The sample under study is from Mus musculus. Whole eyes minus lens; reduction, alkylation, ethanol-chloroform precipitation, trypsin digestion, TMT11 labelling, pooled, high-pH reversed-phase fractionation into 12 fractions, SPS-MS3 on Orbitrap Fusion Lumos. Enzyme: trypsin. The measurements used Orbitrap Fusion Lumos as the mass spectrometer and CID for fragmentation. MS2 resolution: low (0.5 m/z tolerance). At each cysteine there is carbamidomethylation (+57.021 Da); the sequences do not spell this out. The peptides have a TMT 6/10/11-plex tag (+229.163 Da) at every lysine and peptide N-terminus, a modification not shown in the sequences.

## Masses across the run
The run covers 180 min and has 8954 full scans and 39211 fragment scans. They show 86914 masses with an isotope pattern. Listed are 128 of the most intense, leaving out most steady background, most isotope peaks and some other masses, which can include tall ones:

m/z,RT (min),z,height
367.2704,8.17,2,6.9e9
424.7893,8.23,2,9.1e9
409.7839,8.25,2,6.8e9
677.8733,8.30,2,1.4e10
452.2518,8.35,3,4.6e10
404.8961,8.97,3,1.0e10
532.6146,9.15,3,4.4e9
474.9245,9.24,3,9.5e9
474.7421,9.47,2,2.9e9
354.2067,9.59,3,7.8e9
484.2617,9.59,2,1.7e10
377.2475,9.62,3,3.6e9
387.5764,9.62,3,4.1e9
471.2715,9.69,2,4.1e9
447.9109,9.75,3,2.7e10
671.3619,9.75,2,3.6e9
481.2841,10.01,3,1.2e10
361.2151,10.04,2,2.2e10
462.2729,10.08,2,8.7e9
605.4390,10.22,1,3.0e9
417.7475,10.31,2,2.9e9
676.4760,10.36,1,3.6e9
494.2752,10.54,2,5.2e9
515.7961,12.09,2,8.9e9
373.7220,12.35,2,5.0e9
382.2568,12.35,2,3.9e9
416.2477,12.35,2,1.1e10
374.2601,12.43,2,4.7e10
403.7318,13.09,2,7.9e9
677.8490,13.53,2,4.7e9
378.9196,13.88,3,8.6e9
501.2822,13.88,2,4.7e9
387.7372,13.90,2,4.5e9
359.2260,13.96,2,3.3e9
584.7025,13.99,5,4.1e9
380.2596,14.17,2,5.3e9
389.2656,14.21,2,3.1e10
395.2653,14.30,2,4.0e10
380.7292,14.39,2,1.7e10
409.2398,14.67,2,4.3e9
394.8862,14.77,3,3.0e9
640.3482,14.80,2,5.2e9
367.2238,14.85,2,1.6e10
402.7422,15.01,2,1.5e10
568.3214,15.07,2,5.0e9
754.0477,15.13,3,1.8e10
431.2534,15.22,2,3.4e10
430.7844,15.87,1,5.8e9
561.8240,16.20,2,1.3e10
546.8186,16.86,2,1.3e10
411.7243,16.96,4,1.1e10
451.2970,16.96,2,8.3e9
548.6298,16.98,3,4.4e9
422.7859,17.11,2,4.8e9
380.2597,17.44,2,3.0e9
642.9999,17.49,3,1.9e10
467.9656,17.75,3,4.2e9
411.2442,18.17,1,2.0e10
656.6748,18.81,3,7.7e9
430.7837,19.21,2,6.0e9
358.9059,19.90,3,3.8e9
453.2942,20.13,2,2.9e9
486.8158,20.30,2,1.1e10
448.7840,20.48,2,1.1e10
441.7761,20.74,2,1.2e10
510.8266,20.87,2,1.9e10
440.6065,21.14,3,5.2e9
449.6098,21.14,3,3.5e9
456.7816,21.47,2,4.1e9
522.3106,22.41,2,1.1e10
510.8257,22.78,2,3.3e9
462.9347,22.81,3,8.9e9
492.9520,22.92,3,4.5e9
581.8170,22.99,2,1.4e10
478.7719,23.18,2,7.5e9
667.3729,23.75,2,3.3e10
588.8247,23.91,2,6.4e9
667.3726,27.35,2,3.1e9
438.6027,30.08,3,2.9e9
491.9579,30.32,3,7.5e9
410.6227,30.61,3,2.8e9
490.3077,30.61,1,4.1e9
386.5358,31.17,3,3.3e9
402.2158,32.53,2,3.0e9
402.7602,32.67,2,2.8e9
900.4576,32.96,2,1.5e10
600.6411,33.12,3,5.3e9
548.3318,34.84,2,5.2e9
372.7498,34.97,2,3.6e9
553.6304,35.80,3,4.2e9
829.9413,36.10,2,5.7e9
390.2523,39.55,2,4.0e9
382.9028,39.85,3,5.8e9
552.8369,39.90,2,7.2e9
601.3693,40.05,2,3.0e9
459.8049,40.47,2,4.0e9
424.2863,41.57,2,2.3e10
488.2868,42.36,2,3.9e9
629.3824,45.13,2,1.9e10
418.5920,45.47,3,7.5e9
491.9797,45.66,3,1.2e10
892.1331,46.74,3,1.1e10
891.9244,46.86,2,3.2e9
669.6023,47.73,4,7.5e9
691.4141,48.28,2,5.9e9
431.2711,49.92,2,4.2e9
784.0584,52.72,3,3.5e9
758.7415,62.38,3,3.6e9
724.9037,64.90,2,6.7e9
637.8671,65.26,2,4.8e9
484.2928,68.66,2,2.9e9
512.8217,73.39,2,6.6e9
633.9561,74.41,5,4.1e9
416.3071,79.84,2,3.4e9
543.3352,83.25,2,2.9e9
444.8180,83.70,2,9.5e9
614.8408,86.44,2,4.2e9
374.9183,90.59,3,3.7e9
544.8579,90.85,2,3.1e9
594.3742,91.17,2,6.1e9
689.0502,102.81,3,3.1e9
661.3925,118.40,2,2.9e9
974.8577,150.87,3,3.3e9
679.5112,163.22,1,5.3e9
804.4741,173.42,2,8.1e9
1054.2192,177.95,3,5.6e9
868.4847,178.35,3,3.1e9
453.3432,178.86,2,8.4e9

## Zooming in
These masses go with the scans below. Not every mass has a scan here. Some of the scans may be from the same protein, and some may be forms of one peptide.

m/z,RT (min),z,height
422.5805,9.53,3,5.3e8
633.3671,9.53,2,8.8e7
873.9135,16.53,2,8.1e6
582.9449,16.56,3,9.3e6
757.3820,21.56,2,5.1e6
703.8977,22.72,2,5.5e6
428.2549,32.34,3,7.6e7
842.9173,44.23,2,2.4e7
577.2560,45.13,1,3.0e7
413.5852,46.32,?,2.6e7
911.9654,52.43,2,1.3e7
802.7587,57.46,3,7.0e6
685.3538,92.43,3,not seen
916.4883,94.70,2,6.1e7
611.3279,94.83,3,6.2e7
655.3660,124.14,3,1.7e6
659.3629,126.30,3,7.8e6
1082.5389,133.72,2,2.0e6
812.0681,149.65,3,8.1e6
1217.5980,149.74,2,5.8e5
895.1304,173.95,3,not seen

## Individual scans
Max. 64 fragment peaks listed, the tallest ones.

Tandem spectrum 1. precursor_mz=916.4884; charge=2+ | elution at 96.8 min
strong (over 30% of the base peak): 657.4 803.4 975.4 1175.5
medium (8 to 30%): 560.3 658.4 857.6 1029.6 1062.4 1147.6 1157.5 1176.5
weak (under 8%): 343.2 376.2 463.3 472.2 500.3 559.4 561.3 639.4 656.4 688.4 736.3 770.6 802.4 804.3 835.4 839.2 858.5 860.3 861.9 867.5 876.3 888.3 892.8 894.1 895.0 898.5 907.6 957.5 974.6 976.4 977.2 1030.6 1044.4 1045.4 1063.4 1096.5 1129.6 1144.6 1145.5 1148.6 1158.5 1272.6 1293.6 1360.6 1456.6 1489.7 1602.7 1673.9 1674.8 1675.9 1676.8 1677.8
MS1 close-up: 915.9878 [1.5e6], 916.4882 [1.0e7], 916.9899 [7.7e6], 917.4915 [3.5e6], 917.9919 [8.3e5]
Peptide call: LESEDGDSIPPSK (confidence 99%)
Assigned peaks: 376.2 -> y1, 463.3 -> y2, 560.3 -> y3, 657.4 -> y4, 770.6 -> y5, 857.6 -> y6, 1029.6 -> y8, 1144.6 -> y9, 1360.6 -> y11, 1489.7 -> y12, 343.2 -> b1, 472.2 -> b2, 688.4 -> b4, 803.4 -> b5, 975.4 -> b7, 1062.4 -> b8, 1175.5 -> b9, 1272.6 -> b10, 1456.6 -> b12, 639.4 -> y4-H2O, 736.3 -> y12-H2O++, 1044.4 -> b8-H2O, 1157.5 -> b9-H2O, 1147.6 -> a9, 907.6 -> precursor-H2O++, 561.3 -> y3 iso1, 658.4 -> y4 iso1, 804.3 -> b5 iso1, 858.5 -> y6 iso1, 976.4 -> b7 iso1, 1030.6 -> y8 iso1, 1045.4 -> b8-H2O iso1, 1063.4 -> b8 iso1, 1145.5 -> y9 iso1, 1158.5 -> b9-H2O iso1, 1176.5 -> b9 iso1

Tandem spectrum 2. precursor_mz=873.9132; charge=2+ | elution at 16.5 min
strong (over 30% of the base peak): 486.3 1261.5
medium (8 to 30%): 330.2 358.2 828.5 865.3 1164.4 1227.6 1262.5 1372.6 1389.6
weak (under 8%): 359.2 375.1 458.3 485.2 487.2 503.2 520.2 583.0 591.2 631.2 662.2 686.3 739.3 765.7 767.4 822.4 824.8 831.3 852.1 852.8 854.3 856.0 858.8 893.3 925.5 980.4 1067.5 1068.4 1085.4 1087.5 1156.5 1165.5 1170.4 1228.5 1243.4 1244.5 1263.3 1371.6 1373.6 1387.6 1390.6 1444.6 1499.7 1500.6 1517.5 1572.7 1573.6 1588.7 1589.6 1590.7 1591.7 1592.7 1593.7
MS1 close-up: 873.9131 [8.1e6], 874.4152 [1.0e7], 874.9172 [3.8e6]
Peptide call: QQPPSSACAACGQR (confidence 99%)
Assigned peaks: 520.2 -> y4, 591.2 -> y5, 662.2 -> y6, 822.4 -> y7, 893.3 -> y8, 980.4 -> y9, 1164.4 -> y11, 1261.5 -> y12, 631.2 -> y12++, 1389.6 -> y13, 358.2 -> b1, 486.3 -> b2, 767.4 -> b5, 854.3 -> b6, 925.5 -> b7, 1085.4 -> b8, 1156.5 -> b9, 1227.6 -> b10, 1387.6 -> b11, 1444.6 -> b12, 1572.7 -> b13, 503.2 -> y4-NH3, 1243.4 -> y12-H2O, 1244.5 -> y12-NH3, 1371.6 -> y13-H2O, 1372.6 -> y13-NH3, 686.3 -> y13-H2O++, 330.2 -> a1, 458.3 -> a2, 359.2 -> b1 iso1, 487.2 -> b2 iso1, 1165.5 -> y11 iso1, 1228.5 -> b10 iso1, 1262.5 -> y12 iso1, 1373.6 -> y13-NH3 iso1, 1390.6 -> y13 iso1, 1573.6 -> b13 iso1

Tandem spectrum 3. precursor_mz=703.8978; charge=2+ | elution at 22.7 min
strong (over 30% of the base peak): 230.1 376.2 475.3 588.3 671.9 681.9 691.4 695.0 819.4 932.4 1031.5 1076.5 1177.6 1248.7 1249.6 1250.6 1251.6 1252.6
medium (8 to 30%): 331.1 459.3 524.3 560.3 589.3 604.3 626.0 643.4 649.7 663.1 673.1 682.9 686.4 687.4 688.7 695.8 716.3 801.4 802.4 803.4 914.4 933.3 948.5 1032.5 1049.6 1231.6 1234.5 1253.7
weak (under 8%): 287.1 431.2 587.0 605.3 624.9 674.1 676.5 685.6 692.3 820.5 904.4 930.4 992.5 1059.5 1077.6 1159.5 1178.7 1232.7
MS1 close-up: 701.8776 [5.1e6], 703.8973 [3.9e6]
Peptide call: TQEQSEVK (confidence 99%)
Assigned peaks: 376.2 -> y1, 475.3 -> y2, 604.3 -> y3, 691.4 -> y4, 819.4 -> y5, 948.5 -> y6, 1076.5 -> y7, 331.1 -> b1, 459.3 -> b2, 588.3 -> b3, 716.3 -> b4, 803.4 -> b5, 932.4 -> b6, 1031.5 -> b7, 801.4 -> y5-H2O, 802.4 -> y5-NH3, 930.4 -> y6-H2O, 1059.5 -> y7-NH3, 914.4 -> b6-H2O, 431.2 -> a2, 560.3 -> a3, 904.4 -> a6, 695.0 -> precursor-H2O++, 589.3 -> b3 iso1, 605.3 -> y3 iso1, 692.3 -> y4 iso1, 820.5 -> y5 iso1, 933.3 -> b6 iso1, 1032.5 -> b7 iso1, 1077.6 -> y7 iso1

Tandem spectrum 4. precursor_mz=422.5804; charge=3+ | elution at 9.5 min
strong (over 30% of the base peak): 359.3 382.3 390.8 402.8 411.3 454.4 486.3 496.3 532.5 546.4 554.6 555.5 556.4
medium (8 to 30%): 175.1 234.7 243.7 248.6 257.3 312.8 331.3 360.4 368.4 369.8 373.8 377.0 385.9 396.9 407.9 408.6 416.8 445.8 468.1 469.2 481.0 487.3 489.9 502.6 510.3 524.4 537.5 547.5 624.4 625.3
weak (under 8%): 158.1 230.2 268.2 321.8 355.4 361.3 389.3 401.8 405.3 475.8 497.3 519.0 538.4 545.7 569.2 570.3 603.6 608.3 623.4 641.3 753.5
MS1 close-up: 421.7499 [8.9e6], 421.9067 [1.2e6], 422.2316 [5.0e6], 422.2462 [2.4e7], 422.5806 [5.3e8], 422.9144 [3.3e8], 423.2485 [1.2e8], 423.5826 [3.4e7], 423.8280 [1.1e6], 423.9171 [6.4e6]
Peptide call: EHQRPTLR (confidence 99%)
Assigned peaks: 175.1 -> y1, 389.3 -> y3, 486.3 -> y4, 243.7 -> y4++, 321.8 -> y5++, 385.9 -> y6++, 454.4 -> y7++, 359.3 -> b1, 496.3 -> b2, 248.6 -> b2++, 390.8 -> b4++, 489.9 -> b6++, 546.4 -> b7++, 158.1 -> y1-NH3, 753.5 -> y6-NH3, 481.0 -> b6-H2O++, 537.5 -> b7-H2O++, 331.3 -> a1, 312.8 -> b3++ or y5-H2O++, 624.4 -> b3 or y5-H2O, 416.8 -> precursor-H2O+++, 360.4 -> b1 iso1, 487.3 -> y4 iso1, 497.3 -> b2 iso1

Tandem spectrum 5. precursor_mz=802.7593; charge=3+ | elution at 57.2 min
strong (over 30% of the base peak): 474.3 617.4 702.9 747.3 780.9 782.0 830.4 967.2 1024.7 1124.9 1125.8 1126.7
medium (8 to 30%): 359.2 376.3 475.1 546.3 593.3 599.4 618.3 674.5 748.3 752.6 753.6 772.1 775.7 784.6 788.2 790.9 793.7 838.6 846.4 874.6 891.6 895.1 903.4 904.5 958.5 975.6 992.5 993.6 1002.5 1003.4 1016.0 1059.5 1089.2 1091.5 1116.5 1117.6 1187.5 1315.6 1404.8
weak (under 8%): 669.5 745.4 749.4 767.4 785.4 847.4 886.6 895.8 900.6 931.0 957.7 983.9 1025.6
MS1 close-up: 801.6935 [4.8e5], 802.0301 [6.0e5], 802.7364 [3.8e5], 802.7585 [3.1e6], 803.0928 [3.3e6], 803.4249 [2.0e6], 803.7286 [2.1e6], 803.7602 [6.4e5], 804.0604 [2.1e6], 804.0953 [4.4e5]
Peptide call: EDGSEVGVGGAQVTGSNTRK (confidence 99%)
Assigned peaks: 376.3 -> y1, 891.6 -> y6, 992.5 -> y7, 1091.5 -> y8, 546.3 -> y8++, 674.5 -> y11++, 1404.8 -> y12, 702.9 -> y12++, 752.6 -> y13++, 780.9 -> y14++, 895.1 -> y16++, 967.2 -> y18++, 1024.7 -> y19++, 359.2 -> b1, 474.3 -> b2, 747.3 -> b5, 846.4 -> b6, 903.4 -> b7, 1002.5 -> b8, 1059.5 -> b9, 1116.5 -> b10, 1187.5 -> b11, 1315.6 -> b12, 975.6 -> y7-NH3, 772.1 -> y14-H2O++, 830.4 -> y15++ or b16++, 475.1 -> b2 iso1, 748.3 -> b5 iso1, 847.4 -> b6 iso1, 904.5 -> b7 iso1, 993.6 -> y7 iso1, 1003.4 -> b8 iso1, 1117.6 -> b10 iso1

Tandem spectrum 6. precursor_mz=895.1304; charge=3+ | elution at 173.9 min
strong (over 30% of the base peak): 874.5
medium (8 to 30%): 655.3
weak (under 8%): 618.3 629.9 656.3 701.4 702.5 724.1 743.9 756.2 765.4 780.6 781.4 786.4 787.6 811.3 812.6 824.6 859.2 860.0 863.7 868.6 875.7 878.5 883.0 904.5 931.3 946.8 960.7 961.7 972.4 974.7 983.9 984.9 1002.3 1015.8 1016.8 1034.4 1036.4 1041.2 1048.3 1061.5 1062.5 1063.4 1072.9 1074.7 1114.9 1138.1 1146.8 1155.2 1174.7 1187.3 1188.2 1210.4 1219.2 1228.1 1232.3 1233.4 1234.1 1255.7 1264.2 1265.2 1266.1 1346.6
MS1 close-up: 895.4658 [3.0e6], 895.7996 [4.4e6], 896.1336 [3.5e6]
Peptide call: unknown

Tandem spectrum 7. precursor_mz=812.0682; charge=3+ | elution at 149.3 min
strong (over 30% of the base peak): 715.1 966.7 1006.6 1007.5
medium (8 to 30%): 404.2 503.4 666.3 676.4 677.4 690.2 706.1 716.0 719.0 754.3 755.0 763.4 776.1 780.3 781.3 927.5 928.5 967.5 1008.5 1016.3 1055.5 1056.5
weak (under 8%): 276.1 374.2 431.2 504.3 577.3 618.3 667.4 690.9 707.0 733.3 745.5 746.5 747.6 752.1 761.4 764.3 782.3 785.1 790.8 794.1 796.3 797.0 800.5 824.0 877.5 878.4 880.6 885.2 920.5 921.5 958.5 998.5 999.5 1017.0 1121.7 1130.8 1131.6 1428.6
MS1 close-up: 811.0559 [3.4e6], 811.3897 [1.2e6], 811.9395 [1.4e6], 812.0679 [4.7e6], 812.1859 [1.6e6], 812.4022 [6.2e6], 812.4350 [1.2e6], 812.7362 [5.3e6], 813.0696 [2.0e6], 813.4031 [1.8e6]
Peptide call: AYLVSNEPM(+15.99)EGAFNYVQTR (confidence 99%)
Assigned peaks: 276.1 -> y2, 404.2 -> y3, 503.4 -> y4, 666.3 -> y5, 780.3 -> y6, 927.5 -> y7, 998.5 -> y8, 1055.5 -> y9, 1428.6 -> y12, 715.1 -> y12++, 577.3 -> b3, 676.4 -> b4, 877.5 -> b6, 1006.6 -> b7, 690.2 -> b10++, 719.0 -> b11++, 754.3 -> b12++, 885.2 -> b14++, 966.7 -> b15++, 1016.3 -> b16++, 920.5 -> y16-H2O++, 1121.7 -> b18-H2O++, 763.4 -> b5 or y6-NH3, 504.3 -> y4 iso1, 667.4 -> y5 iso1, 677.4 -> b4 iso1, 781.3 -> y6 iso1, 878.4 -> b6 iso1, 928.5 -> y7 iso1, 1007.5 -> b7 iso1

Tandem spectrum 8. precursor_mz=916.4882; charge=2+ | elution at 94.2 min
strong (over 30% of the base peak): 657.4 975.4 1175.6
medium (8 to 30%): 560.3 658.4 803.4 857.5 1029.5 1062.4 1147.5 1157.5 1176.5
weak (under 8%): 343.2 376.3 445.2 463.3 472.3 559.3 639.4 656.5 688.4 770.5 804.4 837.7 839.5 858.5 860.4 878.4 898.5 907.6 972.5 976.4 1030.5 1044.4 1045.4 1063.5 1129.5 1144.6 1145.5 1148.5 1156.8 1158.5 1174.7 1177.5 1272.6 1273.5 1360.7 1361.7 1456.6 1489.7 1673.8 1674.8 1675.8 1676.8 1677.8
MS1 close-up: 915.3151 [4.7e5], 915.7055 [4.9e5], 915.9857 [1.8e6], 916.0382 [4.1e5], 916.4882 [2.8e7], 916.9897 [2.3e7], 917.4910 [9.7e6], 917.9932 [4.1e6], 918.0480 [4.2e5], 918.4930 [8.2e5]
The same precursor as scan 1, but 3 min earlier. Recurring here: that scan's y2, y3, y4, y5, y6, y8, y9 and y11.
Peptide call: LESEDGDSIPPSK (confidence 99%)
Assigned peaks: 376.3 -> y1, 463.3 -> y2, 560.3 -> y3, 657.4 -> y4, 770.5 -> y5, 857.5 -> y6, 1029.5 -> y8, 1144.6 -> y9, 1360.7 -> y11, 343.2 -> b1, 472.3 -> b2, 559.3 -> b3, 688.4 -> b4, 803.4 -> b5, 860.4 -> b6, 975.4 -> b7, 1062.4 -> b8, 1175.6 -> b9, 1272.6 -> b10, 1456.6 -> b12, 839.5 -> y6-H2O, 1044.4 -> b8-H2O, 1157.5 -> b9-H2O, 1147.5 -> a9, 907.6 -> precursor-H2O++, 658.4 -> y4 iso1, 804.4 -> b5 iso1, 858.5 -> y6 iso1, 976.4 -> b7 iso1, 1030.5 -> y8 iso1, 1063.5 -> b8 iso1, 1145.5 -> y9 iso1, 1158.5 -> b9-H2O iso1, 1176.5 -> b9 iso1, 1273.5 -> b10 iso1, 1361.7 -> y11 iso1

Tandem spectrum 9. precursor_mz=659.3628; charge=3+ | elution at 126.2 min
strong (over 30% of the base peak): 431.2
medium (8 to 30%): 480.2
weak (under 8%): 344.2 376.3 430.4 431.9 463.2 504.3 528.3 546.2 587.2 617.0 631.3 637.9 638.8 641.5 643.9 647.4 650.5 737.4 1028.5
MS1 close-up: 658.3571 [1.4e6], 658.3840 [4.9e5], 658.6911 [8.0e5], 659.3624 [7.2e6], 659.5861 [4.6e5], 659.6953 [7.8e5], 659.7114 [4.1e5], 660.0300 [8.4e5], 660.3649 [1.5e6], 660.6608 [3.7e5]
Peptide call: no peptide assigned

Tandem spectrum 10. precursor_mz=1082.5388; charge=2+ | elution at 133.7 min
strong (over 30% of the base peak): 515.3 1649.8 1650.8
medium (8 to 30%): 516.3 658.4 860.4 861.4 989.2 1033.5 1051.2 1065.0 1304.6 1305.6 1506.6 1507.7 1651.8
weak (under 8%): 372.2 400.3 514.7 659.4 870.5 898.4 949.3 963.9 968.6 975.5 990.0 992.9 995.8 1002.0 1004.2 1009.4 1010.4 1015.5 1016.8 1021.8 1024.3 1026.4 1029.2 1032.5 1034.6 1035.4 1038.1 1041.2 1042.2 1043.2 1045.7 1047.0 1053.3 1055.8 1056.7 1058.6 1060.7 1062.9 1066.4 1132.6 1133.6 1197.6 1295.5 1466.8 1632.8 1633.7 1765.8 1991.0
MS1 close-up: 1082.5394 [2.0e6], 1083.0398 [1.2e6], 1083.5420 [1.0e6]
Peptide call: GIDPSGNYVGDSDLQLER (confidence 90%)
Assigned peaks: 658.4 -> y5, 860.4 -> y7, 975.5 -> y8, 1032.5 -> y9, 1649.8 -> y15, 400.3 -> b2, 515.3 -> b3, 870.5 -> b7, 1033.5 -> b8, 1132.6 -> b9, 1304.6 -> b11, 1506.6 -> b13, 1632.8 -> y15-NH3, 372.2 -> a2, 516.3 -> b3 iso1, 659.4 -> y5 iso1, 861.4 -> y7 iso1, 1034.6 -> b8 iso1, 1133.6 -> b9 iso1, 1633.7 -> y15-NH3 iso1

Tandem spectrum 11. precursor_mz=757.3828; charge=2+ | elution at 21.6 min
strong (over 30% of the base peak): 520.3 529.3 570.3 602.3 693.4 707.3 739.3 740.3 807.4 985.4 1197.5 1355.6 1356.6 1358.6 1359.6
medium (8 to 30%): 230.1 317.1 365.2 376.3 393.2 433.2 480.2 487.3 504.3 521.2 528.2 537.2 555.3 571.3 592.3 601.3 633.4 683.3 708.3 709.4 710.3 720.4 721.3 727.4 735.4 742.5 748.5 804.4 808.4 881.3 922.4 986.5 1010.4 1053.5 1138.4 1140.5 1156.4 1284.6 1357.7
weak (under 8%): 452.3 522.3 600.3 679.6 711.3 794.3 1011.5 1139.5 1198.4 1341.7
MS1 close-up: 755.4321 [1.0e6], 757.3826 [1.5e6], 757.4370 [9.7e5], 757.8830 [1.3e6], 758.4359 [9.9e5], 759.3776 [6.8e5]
Peptide call: GSSMDSSEQK (confidence 98%)
Assigned peaks: 376.3 -> y1, 504.3 -> y2, 633.4 -> y3, 720.4 -> y4, 807.4 -> y5, 922.4 -> y6, 1053.5 -> y7, 1140.5 -> y8, 592.3 -> b4, 707.3 -> b5, 794.3 -> b6, 881.3 -> b7, 1010.4 -> b8, 1138.4 -> b9, 487.3 -> y2-NH3, 433.2 -> a3, 748.5 -> precursor-H2O++, 708.3 -> b5 iso1, 808.4 -> y5 iso1, 1011.5 -> b8 iso1, 1139.5 -> b9 iso1

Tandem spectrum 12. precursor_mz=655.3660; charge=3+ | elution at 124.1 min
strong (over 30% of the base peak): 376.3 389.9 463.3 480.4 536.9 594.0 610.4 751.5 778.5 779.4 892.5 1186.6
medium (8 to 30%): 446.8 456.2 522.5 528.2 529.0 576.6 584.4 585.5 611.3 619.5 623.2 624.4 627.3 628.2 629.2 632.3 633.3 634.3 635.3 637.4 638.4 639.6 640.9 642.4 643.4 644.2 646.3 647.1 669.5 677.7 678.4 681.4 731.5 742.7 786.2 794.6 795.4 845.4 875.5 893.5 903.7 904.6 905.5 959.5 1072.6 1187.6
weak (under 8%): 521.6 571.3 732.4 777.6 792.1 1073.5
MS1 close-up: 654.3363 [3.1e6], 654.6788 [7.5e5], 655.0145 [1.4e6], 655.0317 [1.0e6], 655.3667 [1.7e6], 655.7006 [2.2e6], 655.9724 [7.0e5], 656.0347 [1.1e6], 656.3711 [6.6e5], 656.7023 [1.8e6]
Peptide call: TETAVNNLNPAFSK (confidence 99%)
Assigned peaks: 376.3 -> y1, 463.3 -> y2, 610.4 -> y3, 681.4 -> y4, 778.5 -> y5, 389.9 -> y5++, 892.5 -> y6, 446.8 -> y6++, 632.3 -> b4, 731.5 -> b5, 845.4 -> b6, 959.5 -> b7, 480.4 -> b7++, 1072.6 -> b8, 536.9 -> b8++, 1186.6 -> b9, 594.0 -> b9++, 642.4 -> b10++, 751.5 -> b12++, 875.5 -> y6-NH3, 633.3 -> b10-H2O++, 611.3 -> y3 iso1, 732.4 -> b5 iso1, 779.4 -> y5 iso1, 893.5 -> y6 iso1, 1073.5 -> b8 iso1, 1187.6 -> b9 iso1

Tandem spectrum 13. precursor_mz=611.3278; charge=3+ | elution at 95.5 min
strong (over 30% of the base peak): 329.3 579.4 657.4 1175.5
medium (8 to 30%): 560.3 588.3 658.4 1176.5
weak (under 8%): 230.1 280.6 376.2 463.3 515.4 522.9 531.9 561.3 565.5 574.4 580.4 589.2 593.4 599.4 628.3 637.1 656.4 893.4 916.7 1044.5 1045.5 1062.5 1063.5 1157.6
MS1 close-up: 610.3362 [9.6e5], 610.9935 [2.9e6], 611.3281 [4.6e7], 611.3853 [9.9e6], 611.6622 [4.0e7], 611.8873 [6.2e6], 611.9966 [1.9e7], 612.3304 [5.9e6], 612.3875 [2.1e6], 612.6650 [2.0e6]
The same neutral mass as scan 8, in a different charge state. The peaks in common include scan 8's b8, b9, y1, y2, y3 and y4.
Peptide call: LESEDGDSIPPSK (confidence 99%)
Assigned peaks: 376.2 -> y1, 463.3 -> y2, 560.3 -> y3, 280.6 -> y3++, 657.4 -> y4, 329.3 -> y4++, 1062.5 -> b8, 531.9 -> b8++, 1175.5 -> b9, 588.3 -> b9++, 1044.5 -> b8-H2O, 522.9 -> b8-H2O++, 579.4 -> b9-H2O++, 561.3 -> y3 iso1, 658.4 -> y4 iso1, 1045.5 -> b8-H2O iso1, 1063.5 -> b8 iso1, 1176.5 -> b9 iso1

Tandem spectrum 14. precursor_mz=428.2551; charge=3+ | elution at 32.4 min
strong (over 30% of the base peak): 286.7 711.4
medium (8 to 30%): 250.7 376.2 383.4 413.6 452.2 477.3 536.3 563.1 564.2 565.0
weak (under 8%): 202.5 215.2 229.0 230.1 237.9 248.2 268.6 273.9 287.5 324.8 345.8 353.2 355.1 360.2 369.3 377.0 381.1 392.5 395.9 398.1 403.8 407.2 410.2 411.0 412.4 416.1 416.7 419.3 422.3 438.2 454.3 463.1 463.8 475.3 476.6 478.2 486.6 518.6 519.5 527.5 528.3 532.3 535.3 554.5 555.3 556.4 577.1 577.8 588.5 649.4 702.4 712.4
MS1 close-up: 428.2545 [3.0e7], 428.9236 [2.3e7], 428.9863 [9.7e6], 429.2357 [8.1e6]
Peptide call: RADFSTK (confidence 99%)
Assigned peaks: 376.2 -> y1, 477.3 -> y2, 564.2 -> y3, 711.4 -> y4, 413.6 -> y5++, 286.7 -> b3++, 360.2 -> b4++, 403.8 -> b5++, 478.2 -> y2 iso1, 712.4 -> y4 iso1

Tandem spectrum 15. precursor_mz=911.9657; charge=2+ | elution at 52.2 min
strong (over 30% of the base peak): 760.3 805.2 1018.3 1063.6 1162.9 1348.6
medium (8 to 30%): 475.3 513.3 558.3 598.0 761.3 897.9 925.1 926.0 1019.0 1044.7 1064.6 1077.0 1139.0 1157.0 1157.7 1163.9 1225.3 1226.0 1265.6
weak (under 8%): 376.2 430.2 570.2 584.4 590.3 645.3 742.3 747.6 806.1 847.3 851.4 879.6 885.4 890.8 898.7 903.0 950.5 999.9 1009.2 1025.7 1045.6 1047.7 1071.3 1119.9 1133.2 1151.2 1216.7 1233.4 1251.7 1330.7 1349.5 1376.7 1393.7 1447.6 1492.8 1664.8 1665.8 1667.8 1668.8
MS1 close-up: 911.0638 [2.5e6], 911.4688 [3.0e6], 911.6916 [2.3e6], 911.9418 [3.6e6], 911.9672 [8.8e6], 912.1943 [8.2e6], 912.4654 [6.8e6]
Peptide call: TVQSDPSCEDVK (confidence 99%)
Assigned peaks: 376.2 -> y1, 475.3 -> y2, 590.3 -> y3, 879.6 -> y5, 1063.6 -> y7, 1265.6 -> y9, 1393.7 -> y10, 1492.8 -> y11, 430.2 -> b2, 558.3 -> b3, 645.3 -> b4, 760.3 -> b5, 1233.4 -> b9, 1348.6 -> b10, 1447.6 -> b11, 1376.7 -> y10-NH3, 742.3 -> b5-H2O, 1330.7 -> b10-H2O, 903.0 -> precursor-H2O++, 761.3 -> b5 iso1, 1064.6 -> y7 iso1, 1349.5 -> b10 iso1

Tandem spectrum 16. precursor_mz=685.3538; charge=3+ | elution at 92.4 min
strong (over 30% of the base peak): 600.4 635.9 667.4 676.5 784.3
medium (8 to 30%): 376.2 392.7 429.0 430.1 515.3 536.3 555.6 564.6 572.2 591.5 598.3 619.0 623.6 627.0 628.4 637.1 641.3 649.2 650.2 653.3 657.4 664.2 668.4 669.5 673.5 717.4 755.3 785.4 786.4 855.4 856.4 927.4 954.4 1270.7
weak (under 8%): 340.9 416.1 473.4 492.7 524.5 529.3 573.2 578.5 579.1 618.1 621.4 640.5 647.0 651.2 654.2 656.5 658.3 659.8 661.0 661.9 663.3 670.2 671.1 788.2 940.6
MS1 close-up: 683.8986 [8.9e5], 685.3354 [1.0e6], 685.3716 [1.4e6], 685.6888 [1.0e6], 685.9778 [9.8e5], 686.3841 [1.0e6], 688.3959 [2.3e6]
Peptide call: LAALSGGQGSGAAPDGPNER (confidence 99%)
Assigned peaks: 515.3 -> y4, 572.2 -> y5, 784.3 -> y7, 392.7 -> y7++, 855.4 -> y8, 628.4 -> y13++, 598.3 -> b4, 927.4 -> b8, 600.4 -> b12++, 1270.7 -> b13, 635.9 -> b13++, 940.6 -> b19++, 670.2 -> y6-NH3, 676.5 -> y15-H2O++, 667.4 -> b5-H2O, 591.5 -> b12-H2O++, 627.0 -> b13-H2O++, 564.6 -> y12++ or b11++, 668.4 -> b5-H2O iso1

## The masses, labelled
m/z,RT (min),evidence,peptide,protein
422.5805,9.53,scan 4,EHQRPTLR,Casq2
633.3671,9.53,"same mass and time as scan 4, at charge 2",EHQRPTLR,Casq2
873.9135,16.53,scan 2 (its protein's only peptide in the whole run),QQPPSSACAACGQR,Micall1 (rests on one peptide)
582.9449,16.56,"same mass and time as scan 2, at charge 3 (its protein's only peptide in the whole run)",QQPPSSACAACGQR,Micall1 (rests on one peptide)
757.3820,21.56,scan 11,GSSMDSSEQK,Arhgap12
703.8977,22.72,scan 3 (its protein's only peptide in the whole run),TQEQSEVK,Slc39a10 (rests on one peptide)
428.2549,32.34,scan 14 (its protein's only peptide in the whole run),RADFSTK,Msh2 (rests on one peptide)
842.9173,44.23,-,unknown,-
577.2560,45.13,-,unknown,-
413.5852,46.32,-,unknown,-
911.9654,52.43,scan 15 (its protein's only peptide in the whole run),TVQSDPSCEDVK,Arl6 (rests on one peptide)
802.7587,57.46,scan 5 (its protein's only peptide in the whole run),EDGSEVGVGGAQVTGSNTRK,Cul3 (rests on one peptide)
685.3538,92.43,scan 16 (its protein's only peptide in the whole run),LAALSGGQGSGAAPDGPNER,Tprn (rests on one peptide)
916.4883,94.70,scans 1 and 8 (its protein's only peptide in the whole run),LESEDGDSIPPSK,Pdc (rests on one peptide)
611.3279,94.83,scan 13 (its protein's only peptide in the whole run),LESEDGDSIPPSK,Pdc (rests on one peptide)
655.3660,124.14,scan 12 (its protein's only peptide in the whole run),TETAVNNLNPAFSK,Cpne2 (rests on one peptide)
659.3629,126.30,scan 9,unknown,-
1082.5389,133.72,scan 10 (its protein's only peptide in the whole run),GIDPSGNYVGDSDLQLER,Tubb3 (rests on one peptide)
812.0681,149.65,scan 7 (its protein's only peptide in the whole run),AYLVSNEPM(+15.99)EGAFNYVQTR,Pip (rests on one peptide)
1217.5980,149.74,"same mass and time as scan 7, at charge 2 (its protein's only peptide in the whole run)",AYLVSNEPM(+15.99)EGAFNYVQTR,Pip (rests on one peptide)
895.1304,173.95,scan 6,unknown,-